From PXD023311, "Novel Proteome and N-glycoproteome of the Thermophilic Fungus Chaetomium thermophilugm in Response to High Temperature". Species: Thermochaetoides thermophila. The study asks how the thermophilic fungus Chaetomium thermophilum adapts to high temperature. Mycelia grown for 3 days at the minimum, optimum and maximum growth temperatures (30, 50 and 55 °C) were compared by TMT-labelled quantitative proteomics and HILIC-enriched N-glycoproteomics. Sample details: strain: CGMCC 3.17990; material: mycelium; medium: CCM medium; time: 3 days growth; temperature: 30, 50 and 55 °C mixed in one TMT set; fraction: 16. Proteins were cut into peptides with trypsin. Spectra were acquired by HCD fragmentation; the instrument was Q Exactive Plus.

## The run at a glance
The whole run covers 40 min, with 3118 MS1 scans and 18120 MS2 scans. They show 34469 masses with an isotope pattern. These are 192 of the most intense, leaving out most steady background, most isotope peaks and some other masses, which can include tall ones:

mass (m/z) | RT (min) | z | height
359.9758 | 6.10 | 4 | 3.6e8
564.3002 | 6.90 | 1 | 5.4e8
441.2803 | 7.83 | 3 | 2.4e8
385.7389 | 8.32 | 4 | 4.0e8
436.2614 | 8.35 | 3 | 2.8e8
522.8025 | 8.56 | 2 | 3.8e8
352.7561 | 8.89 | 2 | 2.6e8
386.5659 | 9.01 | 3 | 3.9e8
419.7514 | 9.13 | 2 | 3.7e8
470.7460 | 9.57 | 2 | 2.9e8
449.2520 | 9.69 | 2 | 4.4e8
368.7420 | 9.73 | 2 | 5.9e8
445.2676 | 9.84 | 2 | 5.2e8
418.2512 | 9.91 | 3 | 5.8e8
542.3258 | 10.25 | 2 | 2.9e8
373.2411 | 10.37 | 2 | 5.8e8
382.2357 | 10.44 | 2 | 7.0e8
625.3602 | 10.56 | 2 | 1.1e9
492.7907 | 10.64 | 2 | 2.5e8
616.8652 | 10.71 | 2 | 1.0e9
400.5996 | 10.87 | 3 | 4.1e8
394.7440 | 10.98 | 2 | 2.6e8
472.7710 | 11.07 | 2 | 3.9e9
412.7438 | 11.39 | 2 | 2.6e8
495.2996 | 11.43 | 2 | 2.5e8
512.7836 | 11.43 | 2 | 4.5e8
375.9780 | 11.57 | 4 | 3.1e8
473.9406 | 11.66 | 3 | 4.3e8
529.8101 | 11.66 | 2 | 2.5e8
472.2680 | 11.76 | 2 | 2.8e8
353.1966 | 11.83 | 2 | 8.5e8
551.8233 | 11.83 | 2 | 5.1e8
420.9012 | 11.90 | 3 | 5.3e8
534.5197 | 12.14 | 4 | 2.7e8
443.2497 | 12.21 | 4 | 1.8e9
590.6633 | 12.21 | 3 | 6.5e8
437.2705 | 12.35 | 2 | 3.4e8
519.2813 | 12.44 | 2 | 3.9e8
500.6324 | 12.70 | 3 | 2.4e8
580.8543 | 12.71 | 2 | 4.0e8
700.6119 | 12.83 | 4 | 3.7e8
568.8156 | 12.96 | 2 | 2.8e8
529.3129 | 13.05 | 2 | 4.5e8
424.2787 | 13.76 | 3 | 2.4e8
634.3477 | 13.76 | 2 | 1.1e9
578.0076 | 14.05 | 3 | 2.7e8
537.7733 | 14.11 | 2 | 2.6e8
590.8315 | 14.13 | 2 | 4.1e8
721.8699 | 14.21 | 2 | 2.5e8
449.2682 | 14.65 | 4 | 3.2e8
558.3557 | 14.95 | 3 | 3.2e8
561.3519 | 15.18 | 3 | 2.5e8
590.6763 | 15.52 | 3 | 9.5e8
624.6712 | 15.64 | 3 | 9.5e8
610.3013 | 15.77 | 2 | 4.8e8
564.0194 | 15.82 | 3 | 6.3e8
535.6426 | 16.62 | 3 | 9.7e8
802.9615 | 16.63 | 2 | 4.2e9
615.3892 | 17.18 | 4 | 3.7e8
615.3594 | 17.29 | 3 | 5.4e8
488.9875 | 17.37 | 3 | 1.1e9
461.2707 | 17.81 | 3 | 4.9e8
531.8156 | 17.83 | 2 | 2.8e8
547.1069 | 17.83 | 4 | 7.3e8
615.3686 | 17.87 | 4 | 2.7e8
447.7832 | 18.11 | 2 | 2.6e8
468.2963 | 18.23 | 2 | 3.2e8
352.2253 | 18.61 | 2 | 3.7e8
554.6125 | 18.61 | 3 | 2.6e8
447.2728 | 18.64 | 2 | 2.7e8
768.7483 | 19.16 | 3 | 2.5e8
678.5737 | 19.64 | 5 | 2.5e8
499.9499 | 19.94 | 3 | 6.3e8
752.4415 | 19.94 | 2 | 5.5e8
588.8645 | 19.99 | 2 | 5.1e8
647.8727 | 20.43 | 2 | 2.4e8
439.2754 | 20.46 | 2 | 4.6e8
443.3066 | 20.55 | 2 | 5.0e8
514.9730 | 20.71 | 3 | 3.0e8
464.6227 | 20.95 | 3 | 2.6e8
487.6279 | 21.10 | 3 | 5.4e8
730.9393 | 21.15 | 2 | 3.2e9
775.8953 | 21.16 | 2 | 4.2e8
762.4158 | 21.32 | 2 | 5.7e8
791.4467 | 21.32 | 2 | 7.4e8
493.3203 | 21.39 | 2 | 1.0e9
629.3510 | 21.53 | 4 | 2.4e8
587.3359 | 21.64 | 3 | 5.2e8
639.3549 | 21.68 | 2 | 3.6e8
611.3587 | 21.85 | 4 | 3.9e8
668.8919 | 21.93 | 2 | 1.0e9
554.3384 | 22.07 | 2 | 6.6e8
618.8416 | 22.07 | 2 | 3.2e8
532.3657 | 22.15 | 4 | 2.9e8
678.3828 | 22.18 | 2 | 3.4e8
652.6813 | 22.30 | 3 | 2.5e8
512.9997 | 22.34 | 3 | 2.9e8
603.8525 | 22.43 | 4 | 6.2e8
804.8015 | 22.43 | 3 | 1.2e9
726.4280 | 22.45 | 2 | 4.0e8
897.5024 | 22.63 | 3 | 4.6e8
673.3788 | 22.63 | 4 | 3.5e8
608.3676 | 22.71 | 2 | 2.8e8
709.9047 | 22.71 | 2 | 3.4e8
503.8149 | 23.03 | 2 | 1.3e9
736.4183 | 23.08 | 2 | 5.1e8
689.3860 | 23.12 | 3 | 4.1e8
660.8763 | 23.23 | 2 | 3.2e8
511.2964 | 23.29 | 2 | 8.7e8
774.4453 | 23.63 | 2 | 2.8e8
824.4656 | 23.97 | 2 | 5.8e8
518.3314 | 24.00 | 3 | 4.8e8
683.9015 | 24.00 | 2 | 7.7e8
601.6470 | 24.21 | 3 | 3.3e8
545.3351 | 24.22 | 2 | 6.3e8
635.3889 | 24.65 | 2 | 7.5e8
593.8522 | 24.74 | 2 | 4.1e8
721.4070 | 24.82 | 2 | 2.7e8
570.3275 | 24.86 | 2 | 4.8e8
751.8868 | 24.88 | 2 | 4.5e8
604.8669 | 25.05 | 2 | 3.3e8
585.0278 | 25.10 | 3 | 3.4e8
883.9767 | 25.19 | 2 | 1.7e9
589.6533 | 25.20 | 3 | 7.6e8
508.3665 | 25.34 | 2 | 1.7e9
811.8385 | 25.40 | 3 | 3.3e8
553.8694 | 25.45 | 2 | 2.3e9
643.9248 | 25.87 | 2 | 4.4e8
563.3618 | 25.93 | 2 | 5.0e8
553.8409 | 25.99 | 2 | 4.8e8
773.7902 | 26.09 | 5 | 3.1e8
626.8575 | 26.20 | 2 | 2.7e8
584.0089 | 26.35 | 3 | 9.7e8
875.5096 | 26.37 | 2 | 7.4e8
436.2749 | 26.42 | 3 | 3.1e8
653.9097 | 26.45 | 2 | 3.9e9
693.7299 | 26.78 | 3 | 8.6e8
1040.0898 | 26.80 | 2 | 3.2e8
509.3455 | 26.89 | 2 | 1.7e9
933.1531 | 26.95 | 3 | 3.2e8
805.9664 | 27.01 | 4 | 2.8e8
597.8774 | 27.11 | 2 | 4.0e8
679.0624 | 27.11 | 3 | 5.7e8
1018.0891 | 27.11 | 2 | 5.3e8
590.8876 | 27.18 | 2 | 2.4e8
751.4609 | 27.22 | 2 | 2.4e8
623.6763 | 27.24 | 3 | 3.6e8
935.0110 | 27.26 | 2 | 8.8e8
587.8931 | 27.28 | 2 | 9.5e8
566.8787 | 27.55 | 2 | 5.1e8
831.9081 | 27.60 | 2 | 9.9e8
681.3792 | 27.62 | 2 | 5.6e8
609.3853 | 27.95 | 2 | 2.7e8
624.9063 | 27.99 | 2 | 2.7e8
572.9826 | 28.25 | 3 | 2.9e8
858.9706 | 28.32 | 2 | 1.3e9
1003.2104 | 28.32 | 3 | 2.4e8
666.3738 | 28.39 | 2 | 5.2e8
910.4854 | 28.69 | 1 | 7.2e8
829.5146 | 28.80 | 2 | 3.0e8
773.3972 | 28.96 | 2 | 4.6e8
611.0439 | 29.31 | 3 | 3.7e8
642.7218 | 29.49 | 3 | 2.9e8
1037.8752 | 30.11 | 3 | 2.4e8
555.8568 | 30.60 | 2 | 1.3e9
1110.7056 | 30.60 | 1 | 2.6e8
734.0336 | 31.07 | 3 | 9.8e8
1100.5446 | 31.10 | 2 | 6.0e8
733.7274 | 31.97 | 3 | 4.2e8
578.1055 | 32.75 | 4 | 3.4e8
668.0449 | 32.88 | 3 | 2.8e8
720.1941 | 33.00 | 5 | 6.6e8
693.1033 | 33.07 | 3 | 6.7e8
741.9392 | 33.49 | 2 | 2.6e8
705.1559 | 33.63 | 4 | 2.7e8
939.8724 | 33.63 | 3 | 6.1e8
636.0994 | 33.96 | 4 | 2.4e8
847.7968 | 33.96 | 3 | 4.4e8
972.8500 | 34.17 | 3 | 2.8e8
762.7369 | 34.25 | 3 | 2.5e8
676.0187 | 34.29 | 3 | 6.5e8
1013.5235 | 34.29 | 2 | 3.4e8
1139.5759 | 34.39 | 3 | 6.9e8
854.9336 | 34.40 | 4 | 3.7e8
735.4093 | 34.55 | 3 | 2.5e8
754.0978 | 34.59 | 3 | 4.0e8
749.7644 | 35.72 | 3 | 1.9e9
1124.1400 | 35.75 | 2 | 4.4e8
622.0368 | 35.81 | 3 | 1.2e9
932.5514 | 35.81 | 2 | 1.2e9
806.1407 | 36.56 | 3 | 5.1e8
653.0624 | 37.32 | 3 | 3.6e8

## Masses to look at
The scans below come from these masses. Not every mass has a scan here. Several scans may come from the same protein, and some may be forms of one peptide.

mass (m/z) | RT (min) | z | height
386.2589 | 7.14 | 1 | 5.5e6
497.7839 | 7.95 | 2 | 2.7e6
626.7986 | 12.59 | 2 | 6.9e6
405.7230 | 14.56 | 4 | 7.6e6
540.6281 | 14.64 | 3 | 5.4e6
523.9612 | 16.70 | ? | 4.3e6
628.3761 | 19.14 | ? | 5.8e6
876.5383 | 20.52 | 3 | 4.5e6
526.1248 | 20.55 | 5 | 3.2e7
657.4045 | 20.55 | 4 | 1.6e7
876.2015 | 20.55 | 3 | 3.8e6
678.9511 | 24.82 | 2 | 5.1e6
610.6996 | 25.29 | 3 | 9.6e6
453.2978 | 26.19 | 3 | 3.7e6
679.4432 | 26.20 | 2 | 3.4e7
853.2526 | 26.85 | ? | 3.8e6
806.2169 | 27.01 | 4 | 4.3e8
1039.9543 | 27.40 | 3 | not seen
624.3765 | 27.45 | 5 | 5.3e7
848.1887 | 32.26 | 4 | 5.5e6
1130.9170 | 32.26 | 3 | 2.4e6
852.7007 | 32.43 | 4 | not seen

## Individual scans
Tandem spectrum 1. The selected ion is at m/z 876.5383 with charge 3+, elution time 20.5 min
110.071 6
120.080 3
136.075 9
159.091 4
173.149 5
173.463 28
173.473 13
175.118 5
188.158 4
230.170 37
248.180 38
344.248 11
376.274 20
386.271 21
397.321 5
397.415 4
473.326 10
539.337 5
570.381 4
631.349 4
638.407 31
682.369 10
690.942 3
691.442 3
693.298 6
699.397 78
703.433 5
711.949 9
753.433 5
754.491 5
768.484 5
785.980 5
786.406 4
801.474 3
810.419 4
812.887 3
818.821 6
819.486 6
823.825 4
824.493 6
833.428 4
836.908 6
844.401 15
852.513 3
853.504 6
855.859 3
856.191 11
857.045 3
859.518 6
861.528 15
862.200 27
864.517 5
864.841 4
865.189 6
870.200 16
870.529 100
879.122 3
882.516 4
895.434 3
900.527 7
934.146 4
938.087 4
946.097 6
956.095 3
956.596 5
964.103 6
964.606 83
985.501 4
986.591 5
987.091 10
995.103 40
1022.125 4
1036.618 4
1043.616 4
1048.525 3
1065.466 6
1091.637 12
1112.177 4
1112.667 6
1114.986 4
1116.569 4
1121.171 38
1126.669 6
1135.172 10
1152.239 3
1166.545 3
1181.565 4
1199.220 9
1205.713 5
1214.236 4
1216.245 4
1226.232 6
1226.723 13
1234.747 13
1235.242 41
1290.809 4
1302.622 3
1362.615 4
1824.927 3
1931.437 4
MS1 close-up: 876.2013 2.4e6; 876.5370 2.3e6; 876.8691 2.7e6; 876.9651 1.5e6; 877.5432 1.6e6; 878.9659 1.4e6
Interpreted peaks: 376.274 is y1, 539.337 is y2, 638.407 is y3, 753.433 is y4, 1091.637 is y7, 785.980 is y11++, 964.606 is y12++, 1022.125 is y13++, 1121.171 is y15++, 386.271 is b1, 699.397 is b4, 711.949 is b8++, 995.103 is b13++, 956.095 is y12-NH3++, 1112.667 is y15-NH3++, 682.369 is b4-NH3, 703.433 is b8-NH3++, 986.591 is b13-NH3++, 870.200 is prec-H2O+++, 870.529 is prec-NH3+++, 136.075 is imm(Y), 230.170 is tag ion, 956.596 is y12-NH3++ isotope, 987.091 is b13-NH3++ isotope
Peptide: (+229.16)-RPTDK(+229.16)PLRLPLQDVYK(+229.16) via the M+1 peak, probability 99%
Protein: Elongation factor 1-alpha (CTHT_0012210, G0S136, Chaetomium thermophilum)

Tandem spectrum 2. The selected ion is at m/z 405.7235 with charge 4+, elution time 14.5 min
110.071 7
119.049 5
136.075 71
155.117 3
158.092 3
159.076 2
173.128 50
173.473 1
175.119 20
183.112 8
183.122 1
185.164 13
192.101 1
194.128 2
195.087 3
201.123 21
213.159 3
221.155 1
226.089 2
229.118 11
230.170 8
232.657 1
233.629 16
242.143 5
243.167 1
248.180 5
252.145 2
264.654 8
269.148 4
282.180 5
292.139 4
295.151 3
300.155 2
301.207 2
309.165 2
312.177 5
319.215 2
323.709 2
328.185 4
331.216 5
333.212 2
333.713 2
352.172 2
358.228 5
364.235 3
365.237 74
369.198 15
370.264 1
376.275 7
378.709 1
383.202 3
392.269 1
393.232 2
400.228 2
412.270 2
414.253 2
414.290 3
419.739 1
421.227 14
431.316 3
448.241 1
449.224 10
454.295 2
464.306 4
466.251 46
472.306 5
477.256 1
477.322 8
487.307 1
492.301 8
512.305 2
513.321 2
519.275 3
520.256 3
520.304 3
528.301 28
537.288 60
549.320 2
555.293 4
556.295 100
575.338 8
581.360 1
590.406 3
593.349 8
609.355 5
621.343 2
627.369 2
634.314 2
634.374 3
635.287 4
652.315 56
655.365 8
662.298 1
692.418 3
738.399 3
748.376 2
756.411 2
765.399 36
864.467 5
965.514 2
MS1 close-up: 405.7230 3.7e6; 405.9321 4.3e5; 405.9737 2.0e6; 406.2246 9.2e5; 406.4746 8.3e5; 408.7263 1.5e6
Interpreted peaks: 175.119 is y1, 312.177 is y2, 369.198 is y3, 466.251 is y4, 233.629 is y4++, 537.288 is y5, 269.148 is y5++, 652.315 is y6, 765.399 is y7, 383.202 is y7++, 864.467 is y8, 965.514 is y9, 393.232 is b1, 556.295 is b2, 655.365 is b3, 756.411 is b4, 158.092 is y1-NH3, 295.151 is y2-NH3, 352.172 is y3-NH3, 448.241 is y4-H2O, 449.224 is y4-NH3, 635.287 is y6-NH3, 748.376 is y7-NH3, 738.399 is b4-H2O, 365.237 is a1, 528.301 is a2, 627.369 is a3, 173.128 is internal VT-CO, 183.112 is internal VT-H2O, 185.164 is internal VI-CO, 195.087 is internal GH, 201.123 is internal VT, 213.159 is internal VI, 229.118 is internal ID, 292.139 is internal PGH, 300.155 is internal IDA, 328.185 is internal VID, 110.071 is imm(H), 136.075 is imm(Y), 230.170 is tag ion
Peptide: (+229.16)-YYVTVIDAPGHR, probability 99%
Protein: Elongation factor 1-alpha (CTHT_0012210, G0S136, Chaetomium thermophilum)

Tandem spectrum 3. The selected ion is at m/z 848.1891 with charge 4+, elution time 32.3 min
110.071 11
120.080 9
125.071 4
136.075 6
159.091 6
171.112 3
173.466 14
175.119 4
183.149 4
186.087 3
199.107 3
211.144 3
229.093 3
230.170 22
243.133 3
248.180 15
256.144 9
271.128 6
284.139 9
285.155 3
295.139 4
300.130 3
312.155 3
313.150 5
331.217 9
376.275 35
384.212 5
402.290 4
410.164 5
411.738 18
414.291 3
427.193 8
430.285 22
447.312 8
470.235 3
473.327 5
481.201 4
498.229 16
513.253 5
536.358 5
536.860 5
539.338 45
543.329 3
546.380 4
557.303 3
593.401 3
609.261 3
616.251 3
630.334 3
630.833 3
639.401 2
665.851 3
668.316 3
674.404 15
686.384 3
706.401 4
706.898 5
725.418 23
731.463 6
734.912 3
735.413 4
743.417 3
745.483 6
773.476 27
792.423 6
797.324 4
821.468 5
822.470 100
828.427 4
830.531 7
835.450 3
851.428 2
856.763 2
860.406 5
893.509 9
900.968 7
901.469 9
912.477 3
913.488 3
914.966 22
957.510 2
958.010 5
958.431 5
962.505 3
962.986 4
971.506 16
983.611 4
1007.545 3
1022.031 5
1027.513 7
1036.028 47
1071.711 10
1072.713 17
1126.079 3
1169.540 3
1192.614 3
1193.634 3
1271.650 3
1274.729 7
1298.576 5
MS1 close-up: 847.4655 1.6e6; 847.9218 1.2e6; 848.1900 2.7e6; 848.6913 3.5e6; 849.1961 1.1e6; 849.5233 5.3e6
Interpreted peaks: 376.275 is y1, 539.338 is y2, 725.418 is y3, 822.470 is y4, 411.738 is y4++, 893.509 is y5, 1007.545 is y6, 331.217 is b1, 430.285 is b2, 674.404 is b4, 773.476 is b5, 983.611 is b7, 1274.729 is b10, 706.401 is b11++, 734.912 is b12++, 792.423 is b13++, 914.966 is b15++, 971.506 is b16++, 1036.028 is b17++, 962.505 is b16-H2O++, 962.986 is b16-NH3++, 1027.513 is b17-NH3++, 1126.079 is b19-H2O++, 402.290 is a2, 745.483 is a5, 171.112 is internal PT-CO, 183.149 is internal PI-CO, 186.087 is internal NA, 199.107 is internal PT, 211.144 is internal PI, 229.093 is internal NN, 243.133 is internal LE, 256.144 is internal PW-CO, 284.139 is internal PW, 295.139 is internal PTN-H2O, 300.130 is internal NNA, 313.150 is internal PTN, 427.193 is internal PTNN, 498.229 is internal PTNNA, 110.071 is imm(H), 120.080 is imm(F), 136.075 is imm(Y), 159.091 is imm(W), 230.170 is tag ion, 706.898 is b11++ isotope, 735.413 is b12++ isotope
Peptide: (+229.16)-TVPFVPISGFHGDNMLEPTNNAPWYK(+229.16), probability 99%
Protein: Elongation factor 1-alpha (CTHT_0012210, G0S136, Chaetomium thermophilum)

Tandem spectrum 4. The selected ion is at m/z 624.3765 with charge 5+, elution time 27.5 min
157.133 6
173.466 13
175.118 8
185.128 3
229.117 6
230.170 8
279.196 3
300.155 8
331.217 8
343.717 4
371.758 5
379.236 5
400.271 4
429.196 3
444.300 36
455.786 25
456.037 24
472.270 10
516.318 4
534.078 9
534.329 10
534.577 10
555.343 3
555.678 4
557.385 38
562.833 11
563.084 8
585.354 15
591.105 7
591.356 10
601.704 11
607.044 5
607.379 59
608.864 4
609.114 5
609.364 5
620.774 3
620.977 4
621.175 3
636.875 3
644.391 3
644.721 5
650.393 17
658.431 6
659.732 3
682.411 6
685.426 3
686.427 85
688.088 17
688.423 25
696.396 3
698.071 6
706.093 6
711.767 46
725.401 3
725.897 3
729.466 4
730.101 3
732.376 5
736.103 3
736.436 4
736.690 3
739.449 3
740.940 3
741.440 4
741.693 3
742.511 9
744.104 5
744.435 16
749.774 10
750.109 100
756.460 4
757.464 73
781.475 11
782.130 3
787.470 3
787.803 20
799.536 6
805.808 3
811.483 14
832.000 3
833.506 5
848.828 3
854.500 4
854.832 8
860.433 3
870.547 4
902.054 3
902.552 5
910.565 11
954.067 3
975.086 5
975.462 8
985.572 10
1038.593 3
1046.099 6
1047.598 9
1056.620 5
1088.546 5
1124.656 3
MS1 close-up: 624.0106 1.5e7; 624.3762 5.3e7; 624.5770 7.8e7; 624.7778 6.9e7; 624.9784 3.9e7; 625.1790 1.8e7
Interpreted peaks: nothing assigned
Peptide: no peptide assigned

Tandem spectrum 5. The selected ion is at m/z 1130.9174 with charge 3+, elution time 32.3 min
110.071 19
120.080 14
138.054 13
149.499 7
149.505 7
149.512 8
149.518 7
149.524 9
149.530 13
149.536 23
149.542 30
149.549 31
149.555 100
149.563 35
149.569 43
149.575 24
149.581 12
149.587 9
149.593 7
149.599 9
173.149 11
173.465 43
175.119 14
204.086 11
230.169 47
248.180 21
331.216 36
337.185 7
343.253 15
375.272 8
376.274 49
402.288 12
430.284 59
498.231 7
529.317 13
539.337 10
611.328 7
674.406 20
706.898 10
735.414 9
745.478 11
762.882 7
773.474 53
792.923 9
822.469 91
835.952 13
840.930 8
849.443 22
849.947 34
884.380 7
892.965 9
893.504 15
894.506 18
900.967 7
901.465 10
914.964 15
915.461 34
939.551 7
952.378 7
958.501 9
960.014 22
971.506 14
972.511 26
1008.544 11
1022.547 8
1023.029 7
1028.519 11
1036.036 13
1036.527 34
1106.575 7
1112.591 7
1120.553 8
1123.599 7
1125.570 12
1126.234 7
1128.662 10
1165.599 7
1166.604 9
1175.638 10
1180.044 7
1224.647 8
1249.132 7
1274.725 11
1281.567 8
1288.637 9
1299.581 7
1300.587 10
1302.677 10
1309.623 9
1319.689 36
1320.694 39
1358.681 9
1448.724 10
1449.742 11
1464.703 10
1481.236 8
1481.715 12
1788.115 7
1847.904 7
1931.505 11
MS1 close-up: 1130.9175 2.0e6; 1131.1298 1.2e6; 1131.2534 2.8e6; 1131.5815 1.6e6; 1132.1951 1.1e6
Interpreted peaks: 376.274 is y1, 539.337 is y2, 822.469 is y4, 893.504 is y5, 1319.689 is y9, 1448.724 is y10, 331.216 is b1, 430.284 is b2, 674.406 is b4, 773.474 is b5, 1274.725 is b10, 849.443 is b14++, 914.964 is b15++, 971.506 is b16++, 1036.036 is b17++, 840.930 is b14-NH3++, 402.288 is a2, 745.478 is a5, 498.231 is internal PTNNA, 110.071 is imm(H), 120.080 is imm(F), 230.169 is tag ion, 849.947 is b14++ isotope, 894.506 is y5 isotope, 915.461 is b15++ isotope, 1320.694 is y9 isotope
Peptide: (+229.16)-TVPFVPISGFHGDNMLEPTNNAPWYK(+229.16) via the M+1 peak, probability 98%
Protein: Elongation factor 1-alpha (CTHT_0012210, G0S136, Chaetomium thermophilum)

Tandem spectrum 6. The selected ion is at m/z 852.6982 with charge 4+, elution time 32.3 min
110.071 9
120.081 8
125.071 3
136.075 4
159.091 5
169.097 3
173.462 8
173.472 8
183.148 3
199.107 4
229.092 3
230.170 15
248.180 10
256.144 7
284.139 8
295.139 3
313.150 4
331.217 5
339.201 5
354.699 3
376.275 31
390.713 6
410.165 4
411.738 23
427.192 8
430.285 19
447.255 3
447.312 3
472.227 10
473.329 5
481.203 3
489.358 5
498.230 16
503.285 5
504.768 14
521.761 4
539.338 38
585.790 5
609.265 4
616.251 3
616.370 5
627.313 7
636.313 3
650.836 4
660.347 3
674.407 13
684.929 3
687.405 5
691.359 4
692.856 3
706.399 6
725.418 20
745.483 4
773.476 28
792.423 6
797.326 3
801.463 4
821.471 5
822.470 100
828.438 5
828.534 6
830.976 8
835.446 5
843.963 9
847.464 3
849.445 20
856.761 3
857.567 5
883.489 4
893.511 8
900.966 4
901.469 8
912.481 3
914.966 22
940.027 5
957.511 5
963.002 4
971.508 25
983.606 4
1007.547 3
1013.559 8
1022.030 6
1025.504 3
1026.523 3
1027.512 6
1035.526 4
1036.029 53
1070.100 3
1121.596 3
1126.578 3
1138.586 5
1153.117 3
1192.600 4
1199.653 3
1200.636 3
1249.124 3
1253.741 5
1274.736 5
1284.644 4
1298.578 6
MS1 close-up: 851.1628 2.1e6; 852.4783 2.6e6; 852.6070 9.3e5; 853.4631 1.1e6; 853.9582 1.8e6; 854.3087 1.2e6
Interpreted peaks: 376.275 is y1, 539.338 is y2, 725.418 is y3, 822.470 is y4, 411.738 is y4++, 893.511 is y5, 447.255 is y5++, 1007.547 is y6, 1121.596 is y7, 660.347 is y9++, 331.217 is b1, 430.285 is b2, 674.407 is b4, 773.476 is b5, 983.606 is b7, 1274.736 is b10, 706.399 is b11++, 792.423 is b13++, 849.445 is b14++, 354.699 is y3-NH3++, 745.483 is a5, 169.097 is internal AP, 199.107 is internal PT, 229.092 is internal NN, 256.144 is internal PW-CO, 284.139 is internal PW, 295.139 is internal PTN-H2O, 313.150 is internal PTN, 427.192 is internal PTNN, 498.230 is internal PTNNA, 110.071 is imm(H), 120.081 is imm(F), 136.075 is imm(Y), 159.091 is imm(W), 230.170 is tag ion
Peptide: (+229.16)-TVPFVPISGFHGDNM(+15.99)LEPTNNAPWYK(+229.16) via the M+2 peak, probability 50%; alternatively (+229.16)-TVPFVPISGFHGDNMLEP(+15.99)TNNAPWYK(+229.16) via the M+2 peak, probability 40%
Localization is not certain.
Protein: Elongation factor 1-alpha (CTHT_0012210, G0S136, Chaetomium thermophilum)

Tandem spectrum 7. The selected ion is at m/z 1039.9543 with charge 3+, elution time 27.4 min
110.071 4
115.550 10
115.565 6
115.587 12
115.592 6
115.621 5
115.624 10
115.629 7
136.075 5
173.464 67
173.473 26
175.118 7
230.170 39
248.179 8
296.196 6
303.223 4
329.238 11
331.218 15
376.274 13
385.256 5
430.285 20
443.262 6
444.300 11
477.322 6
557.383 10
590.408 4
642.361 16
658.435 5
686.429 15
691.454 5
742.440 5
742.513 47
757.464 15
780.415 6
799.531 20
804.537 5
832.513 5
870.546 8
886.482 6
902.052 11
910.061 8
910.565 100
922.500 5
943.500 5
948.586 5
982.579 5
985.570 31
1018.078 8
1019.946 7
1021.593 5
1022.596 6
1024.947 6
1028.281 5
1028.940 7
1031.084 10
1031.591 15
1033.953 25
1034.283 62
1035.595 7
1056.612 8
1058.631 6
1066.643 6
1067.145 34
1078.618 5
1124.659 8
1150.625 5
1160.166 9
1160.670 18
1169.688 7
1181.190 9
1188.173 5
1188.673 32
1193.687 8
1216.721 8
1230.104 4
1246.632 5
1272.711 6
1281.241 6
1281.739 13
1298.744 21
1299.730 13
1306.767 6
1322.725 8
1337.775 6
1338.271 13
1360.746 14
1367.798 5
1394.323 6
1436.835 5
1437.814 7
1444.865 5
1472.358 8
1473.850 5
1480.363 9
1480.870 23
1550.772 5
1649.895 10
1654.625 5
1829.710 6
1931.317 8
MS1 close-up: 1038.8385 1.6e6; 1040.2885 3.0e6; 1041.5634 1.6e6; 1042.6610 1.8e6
Interpreted peaks: 175.118 is y1, 385.256 is y3, 742.513 is y4, 910.565 is y11++, 1067.145 is y14++, 1124.659 is y15++, 1181.190 is y16++, 1216.721 is y17++, 1281.241 is y18++, 1337.775 is y19++, 1394.323 is y20++, 331.218 is b1, 444.300 is b2, 557.383 is b3, 686.429 is b4, 757.464 is b5, 870.546 is b6, 985.570 is b7, 1056.612 is b8, 1169.688 is b9, 1298.744 is b10, 1188.673 is b17++, 1472.358 is b20++, 902.052 is y11-NH3++, 1058.631 is y14-NH3++, 1272.711 is y18-NH3++, 303.223 is a1, 658.435 is a4, 1033.953 is prec-H2O+++, 1034.283 is prec-NH3+++, 230.170 is tag ion, 1281.739 is y18++ isotope, 1338.271 is y19++ isotope
Peptide: (+229.16)-TLLEAIDAIEPPK(+229.16)RPTD(+57.02)K(+229.16)PLR, probability 70%; alternatively something unlisted, probability 30%
Protein: Elongation factor 1-alpha (CTHT_0012210, G0S136, Chaetomium thermophilum), if the peptide is right

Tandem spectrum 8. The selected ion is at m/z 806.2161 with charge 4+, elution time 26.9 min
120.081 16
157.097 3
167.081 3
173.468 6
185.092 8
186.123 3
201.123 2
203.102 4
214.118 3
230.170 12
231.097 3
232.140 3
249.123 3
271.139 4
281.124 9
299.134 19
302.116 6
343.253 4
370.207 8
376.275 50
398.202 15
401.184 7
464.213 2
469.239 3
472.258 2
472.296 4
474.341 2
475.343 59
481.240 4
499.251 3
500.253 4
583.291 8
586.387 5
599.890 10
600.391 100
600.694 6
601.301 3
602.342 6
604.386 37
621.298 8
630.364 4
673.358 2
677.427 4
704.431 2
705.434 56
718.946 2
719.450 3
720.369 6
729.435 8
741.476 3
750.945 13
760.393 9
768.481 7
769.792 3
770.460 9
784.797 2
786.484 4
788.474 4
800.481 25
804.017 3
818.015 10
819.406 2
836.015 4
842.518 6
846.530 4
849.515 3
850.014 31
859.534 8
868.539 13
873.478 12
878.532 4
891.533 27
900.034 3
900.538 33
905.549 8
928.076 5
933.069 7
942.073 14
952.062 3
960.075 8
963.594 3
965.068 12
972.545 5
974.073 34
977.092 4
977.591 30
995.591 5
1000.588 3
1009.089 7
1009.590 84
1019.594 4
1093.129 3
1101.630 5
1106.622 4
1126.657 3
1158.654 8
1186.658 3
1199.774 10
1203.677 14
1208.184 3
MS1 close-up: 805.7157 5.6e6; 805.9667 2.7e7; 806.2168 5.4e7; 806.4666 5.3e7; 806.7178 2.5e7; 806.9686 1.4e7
Interpreted peaks: 376.275 is y1, 475.343 is y2, 604.386 is y3, 705.434 is y4, 905.549 is y6, 1019.594 is y7, 1106.622 is y8, 1203.677 is y9, 602.342 is y9++, 343.253 is b1, 472.296 is b2, 630.364 is b4, 729.435 is b5, 842.518 is b6, 1199.774 is b7, 600.391 is b7++, 677.427 is b9++, 750.945 is b10++, 800.481 is b11++, 850.014 is b12++, 900.538 is b13++, 974.073 is b14++, 1009.590 is b15++, 1101.630 is b17++, 1158.654 is b18++, 1208.184 is b19++, 788.474 is y5-H2O, 1186.658 is y9-NH3, 891.533 is b13-H2O++, 965.068 is b14-H2O++, 1000.588 is b15-H2O++, 1093.129 is b17-NH3++, 157.097 is internal GV, 167.081 is internal PS-H2O, 185.092 is internal PS, 186.123 is internal NV-CO, 201.123 is internal VT, 203.102 is internal TT, 214.118 is internal NV, 231.097 is internal ET, 249.123 is internal TF, 281.124 is internal PSN-H2O, 299.134 is internal PSN, 302.116 is internal PGM(+15.99), 398.202 is internal PSNV, 401.184 is internal PGM(+15.99)V, 499.251 is internal PSNVT, 500.253 is internal PGM(+15.99)VV, 601.301 is internal PGM(+15.99)VVT, 120.081 is imm(F), 230.170 is tag ion
Peptide: (+229.16)-IETGVLK(+229.16)PGM(+15.99)VVTFAPSNVTTEVK(+229.16) via the M+1 peak, probability 99%
Protein: Elongation factor 1-alpha (CTHT_0012210, G0S136, Chaetomium thermophilum)

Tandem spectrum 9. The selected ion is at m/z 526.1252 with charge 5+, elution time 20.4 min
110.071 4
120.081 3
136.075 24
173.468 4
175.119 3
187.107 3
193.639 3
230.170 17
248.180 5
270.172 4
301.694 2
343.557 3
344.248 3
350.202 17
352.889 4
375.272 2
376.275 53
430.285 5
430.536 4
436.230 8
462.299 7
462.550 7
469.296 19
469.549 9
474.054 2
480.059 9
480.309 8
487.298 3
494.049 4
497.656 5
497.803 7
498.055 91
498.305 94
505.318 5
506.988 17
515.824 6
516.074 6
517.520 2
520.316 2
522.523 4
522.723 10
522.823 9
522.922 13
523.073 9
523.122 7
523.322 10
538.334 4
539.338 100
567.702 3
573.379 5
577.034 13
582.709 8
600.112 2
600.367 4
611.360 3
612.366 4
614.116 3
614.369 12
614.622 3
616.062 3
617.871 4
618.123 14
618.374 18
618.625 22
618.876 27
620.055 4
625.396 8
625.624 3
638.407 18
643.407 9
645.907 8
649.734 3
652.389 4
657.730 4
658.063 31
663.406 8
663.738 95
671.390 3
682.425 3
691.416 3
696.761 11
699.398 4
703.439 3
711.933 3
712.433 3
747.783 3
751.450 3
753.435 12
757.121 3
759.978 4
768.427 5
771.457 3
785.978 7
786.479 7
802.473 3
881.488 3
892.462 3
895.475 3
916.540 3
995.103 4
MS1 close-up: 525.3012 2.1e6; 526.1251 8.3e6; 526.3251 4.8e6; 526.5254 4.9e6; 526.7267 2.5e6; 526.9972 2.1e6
Interpreted peaks: 376.275 is y1, 539.338 is y2, 270.172 is y2++, 638.407 is y3, 753.435 is y4, 881.488 is y5, 785.978 is y11++, 643.407 is y12+++, 747.783 is y15+++, 193.639 is b1++, 699.398 is b4, 350.202 is b4++, 352.889 is b5+++, 582.709 is b11+++, 625.396 is b12+++, 995.103 is b13++, 663.738 is b13+++, 696.761 is b14+++, 520.316 is b5-NH3++, 703.439 is b8-NH3++, 759.978 is b9-NH3++, 522.523 is prec-H2O^5, 522.723 is prec-NH3^5, 671.390 is internal PTDK(+229.16), 136.075 is imm(Y), 230.170 is tag ion, 522.922 is prec-NH3^5 isotope, 523.122 is prec-NH3^5 2nd isotope, 523.322 is prec-NH3^5 3rd isotope, 786.479 is y11++ isotope
Peptide: (+229.16)-RPTDK(+229.16)PLRLPLQDVYK(+229.16), probability 99%
Protein: Elongation factor 1-alpha (CTHT_0012210, G0S136, Chaetomium thermophilum)

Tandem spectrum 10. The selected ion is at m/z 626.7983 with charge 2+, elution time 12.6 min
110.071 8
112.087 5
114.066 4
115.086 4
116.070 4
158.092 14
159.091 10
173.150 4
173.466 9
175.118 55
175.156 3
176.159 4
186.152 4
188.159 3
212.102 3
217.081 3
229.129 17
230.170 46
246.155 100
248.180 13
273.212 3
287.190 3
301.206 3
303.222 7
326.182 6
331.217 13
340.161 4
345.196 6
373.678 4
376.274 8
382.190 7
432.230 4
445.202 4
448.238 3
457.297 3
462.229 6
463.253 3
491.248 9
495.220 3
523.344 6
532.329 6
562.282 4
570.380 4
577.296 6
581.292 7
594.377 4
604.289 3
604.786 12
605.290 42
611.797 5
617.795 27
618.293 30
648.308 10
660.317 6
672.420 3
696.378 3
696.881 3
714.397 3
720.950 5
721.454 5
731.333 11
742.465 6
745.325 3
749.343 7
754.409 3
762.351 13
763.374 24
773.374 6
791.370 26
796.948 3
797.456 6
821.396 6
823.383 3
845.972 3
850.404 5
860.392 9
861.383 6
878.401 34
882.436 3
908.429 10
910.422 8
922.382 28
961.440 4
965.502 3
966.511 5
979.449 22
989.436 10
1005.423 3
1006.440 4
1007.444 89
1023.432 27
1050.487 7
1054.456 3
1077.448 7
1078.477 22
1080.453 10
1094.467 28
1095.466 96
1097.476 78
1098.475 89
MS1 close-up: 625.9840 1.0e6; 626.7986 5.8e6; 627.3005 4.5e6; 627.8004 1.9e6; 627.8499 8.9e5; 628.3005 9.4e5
Interpreted peaks: 175.118 is y1, 246.155 is y2, 462.229 is y4, 648.308 is y5, 762.351 is y6, 922.382 is y7, 331.217 is b1, 491.248 is b2, 605.290 is b3, 791.370 is b4, 878.401 is b5, 1007.444 is b6, 1078.477 is b7, 158.092 is y1-NH3, 229.129 is y2-NH3, 445.202 is y4-NH3, 745.325 is y6-NH3, 860.392 is b5-H2O, 861.383 is b5-NH3, 989.436 is b6-H2O, 303.222 is a1, 463.253 is a2, 577.296 is a3, 763.374 is a4, 850.404 is a5, 979.449 is a6, 1050.487 is a7, 617.795 is prec-H2O++, 217.081 is internal SE, 112.087 is imm(R-NH3), 159.091 is imm(W), 230.170 is tag ion, 618.293 is prec-H2O++ isotope
Peptide: (+229.16)-TC(+57.02)NWSEAR, probability 99%
Protein: Elongation factor 1-alpha (CTHT_0012210, G0S136, Chaetomium thermophilum)

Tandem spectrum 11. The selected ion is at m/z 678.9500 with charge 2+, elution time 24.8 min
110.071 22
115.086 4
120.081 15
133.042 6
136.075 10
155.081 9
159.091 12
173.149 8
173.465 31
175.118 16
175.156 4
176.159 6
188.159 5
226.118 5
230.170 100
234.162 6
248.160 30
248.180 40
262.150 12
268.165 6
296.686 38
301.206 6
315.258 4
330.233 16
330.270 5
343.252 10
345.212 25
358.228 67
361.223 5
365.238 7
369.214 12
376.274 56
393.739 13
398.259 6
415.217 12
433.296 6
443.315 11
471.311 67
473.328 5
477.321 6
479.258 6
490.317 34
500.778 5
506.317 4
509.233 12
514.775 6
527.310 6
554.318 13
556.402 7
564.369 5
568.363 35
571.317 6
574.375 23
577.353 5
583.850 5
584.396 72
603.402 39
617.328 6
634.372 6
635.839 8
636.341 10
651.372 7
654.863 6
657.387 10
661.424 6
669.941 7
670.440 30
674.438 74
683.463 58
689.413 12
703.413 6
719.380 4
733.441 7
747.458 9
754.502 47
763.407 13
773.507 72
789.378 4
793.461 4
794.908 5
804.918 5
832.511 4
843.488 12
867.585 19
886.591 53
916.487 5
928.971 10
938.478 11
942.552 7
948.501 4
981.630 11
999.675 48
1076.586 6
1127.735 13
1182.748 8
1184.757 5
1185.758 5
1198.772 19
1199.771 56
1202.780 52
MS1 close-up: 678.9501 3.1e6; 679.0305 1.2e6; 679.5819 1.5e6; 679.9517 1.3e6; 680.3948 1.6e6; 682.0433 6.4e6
Interpreted peaks: 376.274 is y1, 490.317 is y2, 603.402 is y3, 674.438 is y4, 773.507 is y5, 886.591 is y6, 999.675 is y7, 358.228 is b1, 471.311 is b2, 584.396 is b3, 683.463 is b4, 754.502 is b5, 867.585 is b6, 981.630 is b7, 330.233 is a1, 443.315 is a2, 556.402 is a3, 669.941 is prec-H2O++, 670.440 is prec-NH3++, 230.170 is tag ion
Peptide: (+229.16)-QLIVALNK(+229.16), probability 99%
Protein: Elongation factor 1-alpha (CTHT_0012210, G0S136, Chaetomium thermophilum)

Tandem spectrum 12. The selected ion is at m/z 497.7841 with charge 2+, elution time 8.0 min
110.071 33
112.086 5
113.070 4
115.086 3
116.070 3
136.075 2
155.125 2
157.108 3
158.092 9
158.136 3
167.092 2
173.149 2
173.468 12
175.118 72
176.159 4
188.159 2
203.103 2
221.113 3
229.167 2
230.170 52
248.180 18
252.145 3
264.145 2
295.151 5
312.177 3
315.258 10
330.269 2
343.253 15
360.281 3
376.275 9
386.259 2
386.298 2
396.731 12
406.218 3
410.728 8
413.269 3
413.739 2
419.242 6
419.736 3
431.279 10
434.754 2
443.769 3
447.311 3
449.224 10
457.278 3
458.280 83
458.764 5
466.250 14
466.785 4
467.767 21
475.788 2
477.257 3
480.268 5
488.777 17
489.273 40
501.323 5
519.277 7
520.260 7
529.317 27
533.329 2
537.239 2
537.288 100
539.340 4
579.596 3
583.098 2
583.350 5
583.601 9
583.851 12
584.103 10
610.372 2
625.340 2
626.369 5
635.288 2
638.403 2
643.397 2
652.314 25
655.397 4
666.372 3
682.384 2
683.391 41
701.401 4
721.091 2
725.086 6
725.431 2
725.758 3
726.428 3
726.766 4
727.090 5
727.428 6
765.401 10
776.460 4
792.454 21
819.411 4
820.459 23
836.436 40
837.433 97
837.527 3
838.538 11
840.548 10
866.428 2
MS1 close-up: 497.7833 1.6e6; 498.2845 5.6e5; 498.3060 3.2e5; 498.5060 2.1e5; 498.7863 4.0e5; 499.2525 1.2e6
Compared with scan 2, this peptide measures about 625.31 Da lighter. Shared peaks include scan 2's y1, y2, y4, y5 and y6.
Interpreted peaks: 175.118 is y1, 312.177 is y2, 466.250 is y4, 537.288 is y5, 652.314 is y6, 343.253 is b1, 458.280 is b2, 529.317 is b3, 626.369 is b4, 683.391 is b5, 410.728 is b6++, 157.108 is y1-H2O, 158.092 is y1-NH3, 295.151 is y2-NH3, 449.224 is y4-NH3, 520.260 is y5-NH3, 635.288 is y6-NH3, 315.258 is a1, 501.323 is a3, 655.397 is a5, 488.777 is prec-H2O++, 489.273 is prec-NH3++, 110.071 is imm(H), 112.086 is imm(R-NH3), 230.170 is tag ion
Peptide: (+229.16)-IDAPGHR, probability 98%
Protein: Elongation factor 1-alpha (CTHT_0012210, G0S136, Chaetomium thermophilum)

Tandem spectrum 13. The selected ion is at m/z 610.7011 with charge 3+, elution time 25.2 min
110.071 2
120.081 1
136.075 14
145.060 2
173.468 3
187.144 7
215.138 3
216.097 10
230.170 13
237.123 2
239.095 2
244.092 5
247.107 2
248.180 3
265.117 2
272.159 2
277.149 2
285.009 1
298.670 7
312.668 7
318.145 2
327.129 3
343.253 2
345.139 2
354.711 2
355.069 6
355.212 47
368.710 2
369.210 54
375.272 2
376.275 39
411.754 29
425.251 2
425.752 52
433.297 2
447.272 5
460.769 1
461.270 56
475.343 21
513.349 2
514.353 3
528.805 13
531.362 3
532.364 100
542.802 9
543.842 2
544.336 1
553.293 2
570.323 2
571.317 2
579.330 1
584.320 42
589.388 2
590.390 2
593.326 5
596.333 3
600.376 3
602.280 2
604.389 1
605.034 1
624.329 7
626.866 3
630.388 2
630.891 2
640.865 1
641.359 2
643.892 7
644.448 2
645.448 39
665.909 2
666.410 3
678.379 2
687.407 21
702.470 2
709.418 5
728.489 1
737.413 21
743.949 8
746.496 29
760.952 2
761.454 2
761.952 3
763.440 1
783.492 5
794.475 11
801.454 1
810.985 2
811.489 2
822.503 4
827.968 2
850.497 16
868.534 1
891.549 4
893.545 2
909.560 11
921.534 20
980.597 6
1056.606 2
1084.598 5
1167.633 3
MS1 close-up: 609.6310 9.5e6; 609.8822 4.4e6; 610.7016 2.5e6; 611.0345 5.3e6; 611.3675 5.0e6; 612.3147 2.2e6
Interpreted peaks: 376.275 is y1, 475.343 is y2, 532.364 is y3, 645.448 is y4, 746.496 is y5, 909.560 is y6, 980.597 is y7, 553.293 is b2, 277.149 is b2++, 624.329 is b3, 312.668 is b3++, 737.413 is b4, 369.210 is b4++, 850.497 is b5, 425.752 is b5++, 921.534 is b6, 461.270 is b6++, 1084.598 is b7, 542.802 is b7++, 593.326 is b8++, 678.379 is b10++, 514.353 is y3-H2O, 728.489 is y5-H2O, 891.549 is y6-H2O, 630.891 is y10-NH3++, 1167.633 is b8-H2O, 584.320 is b8-H2O++, 640.865 is b9-H2O++, 596.333 is a3, 709.418 is a4, 822.503 is a5, 893.545 is a6, 1056.606 is a7, 187.144 is internal TL-CO, 215.138 is internal TL, 237.123 is internal YT-CO, 247.107 is internal YT-H2O, 265.117 is internal YT, 272.159 is internal TLG, 110.071 is imm(H), 136.075 is imm(Y), 230.170 is tag ion
Peptide: (+229.16)-EH(+57.02)ALLAYTLGVK(+229.16), probability 60%; alternatively (+229.16)-E(+57.02)HALLAYTLGVK(+229.16), probability 15%; alternatively something unlisted, probability 25%
Localization is not certain.
Protein: Elongation factor 1-alpha (CTHT_0012210, G0S136, Chaetomium thermophilum), if the peptide is right

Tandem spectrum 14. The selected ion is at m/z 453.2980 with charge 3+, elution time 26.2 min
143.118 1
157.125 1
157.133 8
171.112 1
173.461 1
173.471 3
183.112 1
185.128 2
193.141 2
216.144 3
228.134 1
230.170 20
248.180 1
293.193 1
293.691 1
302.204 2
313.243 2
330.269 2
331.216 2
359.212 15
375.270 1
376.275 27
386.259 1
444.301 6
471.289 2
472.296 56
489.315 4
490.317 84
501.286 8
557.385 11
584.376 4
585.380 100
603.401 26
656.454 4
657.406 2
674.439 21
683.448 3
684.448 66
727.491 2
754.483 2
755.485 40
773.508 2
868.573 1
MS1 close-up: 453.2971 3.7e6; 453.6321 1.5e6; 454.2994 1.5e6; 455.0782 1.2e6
Compared with scan 11, the neutral mass is about 0.99 Da heavier. Recurring here: scan 11's y1, y2, y3, y4 and y5. Moved by the same mass: that scan's b1 to 359.212, b2 to 472.296, b3 to 585.380, b4 to 684.448, b5 to 755.485.
Interpreted peaks: 376.275 is y1, 490.317 is y2, 603.401 is y3, 302.204 is y3++, 674.439 is y4, 773.508 is y5, 359.212 is b1, 472.296 is b2, 585.380 is b3, 684.448 is b4, 755.485 is b5, 868.573 is b6, 293.691 is y3-NH3++, 657.406 is y4-NH3, 331.216 is a1, 444.301 is a2, 557.385 is a3, 656.454 is a4, 727.491 is a5, 143.118 is internal VA-CO, 157.133 is internal AL-CO, 171.112 is internal VA, 185.128 is internal AL, 228.134 is internal LN, 230.170 is tag ion
Peptide: (+229.16)-Q(+0.98)LIVALNK(+229.16), probability 99%
Protein: Elongation factor 1-alpha (CTHT_0012210, G0S136, Chaetomium thermophilum)

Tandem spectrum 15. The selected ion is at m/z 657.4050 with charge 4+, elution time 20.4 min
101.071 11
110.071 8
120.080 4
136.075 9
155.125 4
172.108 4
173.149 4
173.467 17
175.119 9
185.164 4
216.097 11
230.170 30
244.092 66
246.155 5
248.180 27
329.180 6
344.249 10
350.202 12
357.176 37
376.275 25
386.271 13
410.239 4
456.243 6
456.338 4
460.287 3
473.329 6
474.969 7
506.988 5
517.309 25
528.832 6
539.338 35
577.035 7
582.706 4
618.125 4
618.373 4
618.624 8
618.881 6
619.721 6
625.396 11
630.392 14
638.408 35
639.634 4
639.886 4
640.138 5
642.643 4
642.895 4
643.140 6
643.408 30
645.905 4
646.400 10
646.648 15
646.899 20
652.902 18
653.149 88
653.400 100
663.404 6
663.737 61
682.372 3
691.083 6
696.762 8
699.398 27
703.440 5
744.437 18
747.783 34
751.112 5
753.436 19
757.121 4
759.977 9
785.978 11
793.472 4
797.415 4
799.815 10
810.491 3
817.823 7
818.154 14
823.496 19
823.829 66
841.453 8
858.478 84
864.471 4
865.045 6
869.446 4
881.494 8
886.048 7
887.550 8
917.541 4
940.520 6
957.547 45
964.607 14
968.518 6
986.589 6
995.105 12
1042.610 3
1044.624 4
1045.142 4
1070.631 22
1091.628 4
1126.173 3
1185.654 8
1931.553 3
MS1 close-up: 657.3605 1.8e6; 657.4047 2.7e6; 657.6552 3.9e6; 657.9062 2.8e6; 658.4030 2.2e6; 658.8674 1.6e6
Same neutral mass as scan 9, at another charge and at about the same time. Recurring here: scan 9's y1, y2, y3, y4, y5, y11++, y12+++ and y15+++.
Interpreted peaks: 376.275 is y1, 539.338 is y2, 638.408 is y3, 753.436 is y4, 881.494 is y5, 1091.628 is y7, 785.978 is y11++, 964.607 is y12++, 643.408 is y12+++, 747.783 is y15+++, 386.271 is b1, 699.398 is b4, 350.202 is b4++, 528.832 is b5++, 474.969 is b8+++, 582.706 is b11+++, 625.396 is b12+++, 995.105 is b13++, 663.737 is b13+++, 696.762 is b14+++, 1126.173 is b15++, 751.112 is b15+++, 864.471 is y5-NH3, 682.372 is b4-NH3, 703.440 is b8-NH3++, 759.977 is b9-NH3++, 865.045 is b11-NH3++, 986.589 is b13-NH3++, 652.902 is prec-H2O++++, 653.149 is prec-NH3++++, 357.176 is internal LQD, 456.243 is internal LQDV, 101.071 is imm(Q), 136.075 is imm(Y), 230.170 is tag ion, 653.400 is prec-NH3++++ isotope
Peptide: (+229.16)-RPTDK(+229.16)PLRLPLQDVYK(+229.16), probability 99%
Protein: Elongation factor 1-alpha (CTHT_0012210, G0S136, Chaetomium thermophilum)

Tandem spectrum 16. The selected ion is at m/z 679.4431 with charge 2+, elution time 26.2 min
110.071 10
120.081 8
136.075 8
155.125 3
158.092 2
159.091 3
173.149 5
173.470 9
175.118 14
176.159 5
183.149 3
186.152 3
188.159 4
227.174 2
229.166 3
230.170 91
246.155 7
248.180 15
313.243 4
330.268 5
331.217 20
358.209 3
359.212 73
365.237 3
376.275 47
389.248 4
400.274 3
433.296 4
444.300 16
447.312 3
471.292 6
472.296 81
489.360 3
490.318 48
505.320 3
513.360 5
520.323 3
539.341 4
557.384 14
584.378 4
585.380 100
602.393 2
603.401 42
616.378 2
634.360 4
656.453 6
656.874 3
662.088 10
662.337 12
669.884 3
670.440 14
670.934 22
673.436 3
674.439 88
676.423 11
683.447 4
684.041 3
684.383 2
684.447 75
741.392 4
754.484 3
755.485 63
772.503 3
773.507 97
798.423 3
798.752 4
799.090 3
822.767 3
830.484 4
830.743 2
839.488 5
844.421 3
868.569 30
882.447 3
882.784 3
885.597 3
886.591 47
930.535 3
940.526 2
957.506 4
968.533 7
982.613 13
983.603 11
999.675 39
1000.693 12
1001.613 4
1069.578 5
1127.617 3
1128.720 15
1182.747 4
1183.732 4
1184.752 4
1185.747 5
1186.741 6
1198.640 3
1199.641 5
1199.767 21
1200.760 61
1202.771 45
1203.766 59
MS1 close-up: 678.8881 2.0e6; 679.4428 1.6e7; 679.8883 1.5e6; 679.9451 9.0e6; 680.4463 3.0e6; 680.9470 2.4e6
The same neutral mass as scan 14, at another charge and at about the same time. Recurring here: that scan's b4, b5, b6, y1, y2, y3, y4 and y5.
Interpreted peaks: 376.275 is y1, 490.318 is y2, 603.401 is y3, 674.439 is y4, 773.507 is y5, 886.591 is y6, 999.675 is y7, 359.212 is b1, 472.296 is b2, 585.380 is b3, 684.447 is b4, 755.485 is b5, 868.569 is b6, 982.613 is b7, 331.217 is a1, 444.300 is a2, 557.384 is a3, 656.453 is a4, 670.440 is prec-H2O++, 670.934 is prec-NH3++, 227.174 is internal LI, 230.170 is tag ion
Peptide: (+229.16)-Q(+0.98)LIVALNK(+229.16), probability 99%
Protein: Elongation factor 1-alpha (CTHT_0012210, G0S136, Chaetomium thermophilum)

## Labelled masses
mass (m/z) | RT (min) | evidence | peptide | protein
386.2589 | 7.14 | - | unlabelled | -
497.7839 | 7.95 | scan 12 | (+229.16)-IDAPGHR | Elongation factor 1-alpha (G0S136)
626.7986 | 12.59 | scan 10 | (+229.16)-TC(+57.02)NWSEAR | Elongation factor 1-alpha (G0S136)
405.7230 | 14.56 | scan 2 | (+229.16)-YYVTVIDAPGHR | Elongation factor 1-alpha (G0S136)
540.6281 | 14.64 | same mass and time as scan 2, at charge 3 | (+229.16)-YYVTVIDAPGHR | Elongation factor 1-alpha (G0S136)
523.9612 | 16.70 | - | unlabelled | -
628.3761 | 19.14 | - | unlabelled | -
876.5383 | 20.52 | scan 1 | (+229.16)-RPTDK(+229.16)PLRLPLQDVYK(+229.16) via the M+1 peak | Elongation factor 1-alpha (G0S136)
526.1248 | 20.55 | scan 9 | (+229.16)-RPTDK(+229.16)PLRLPLQDVYK(+229.16) | Elongation factor 1-alpha (G0S136)
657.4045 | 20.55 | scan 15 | (+229.16)-RPTDK(+229.16)PLRLPLQDVYK(+229.16) | Elongation factor 1-alpha (G0S136)
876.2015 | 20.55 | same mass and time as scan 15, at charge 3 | (+229.16)-RPTDK(+229.16)PLRLPLQDVYK(+229.16) | Elongation factor 1-alpha (G0S136)
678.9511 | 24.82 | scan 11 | (+229.16)-QLIVALNK(+229.16) | Elongation factor 1-alpha (G0S136)
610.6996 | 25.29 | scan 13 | (+229.16)-EH(+57.02)ALLAYTLGVK(+229.16) (uncertain) | Elongation factor 1-alpha (G0S136), if the peptide is right
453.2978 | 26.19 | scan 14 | (+229.16)-Q(+0.98)LIVALNK(+229.16) | Elongation factor 1-alpha (G0S136)
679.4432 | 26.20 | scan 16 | (+229.16)-Q(+0.98)LIVALNK(+229.16) | Elongation factor 1-alpha (G0S136)
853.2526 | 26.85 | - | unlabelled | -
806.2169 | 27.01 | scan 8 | (+229.16)-IETGVLK(+229.16)PGM(+15.99)VVTFAPSNVTTEVK(+229.16) via the M+1 peak | Elongation factor 1-alpha (G0S136)
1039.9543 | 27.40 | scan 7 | (+229.16)-TLLEAIDAIEPPK(+229.16)RPTD(+57.02)K(+229.16)PLR (uncertain) | Elongation factor 1-alpha (G0S136), if the peptide is right
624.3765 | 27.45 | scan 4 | unlabelled | -
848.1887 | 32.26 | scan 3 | (+229.16)-TVPFVPISGFHGDNMLEPTNNAPWYK(+229.16) | Elongation factor 1-alpha (G0S136)
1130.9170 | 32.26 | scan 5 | (+229.16)-TVPFVPISGFHGDNMLEPTNNAPWYK(+229.16) via the M+1 peak | Elongation factor 1-alpha (G0S136)
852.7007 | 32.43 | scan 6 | (+229.16)-TVPFVPISGFHGDNM(+15.99)LEPTNNAPWYK(+229.16) via the M+2 peak (site uncertain) | Elongation factor 1-alpha (G0S136)

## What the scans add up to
- Scans 1, 2, 3, 5, 6, 8, 9, 10, 11, 12, 14, 15 and 16: 7 peptides of Elongation factor 1-alpha (CTHT_0012210, G0S136, Chaetomium thermophilum). These scans cover residues 86-97, 148-155, 158-165, 186-211, 239-254 and 266-289 of its 460 residues. Scans 7 and 13 may belong here too.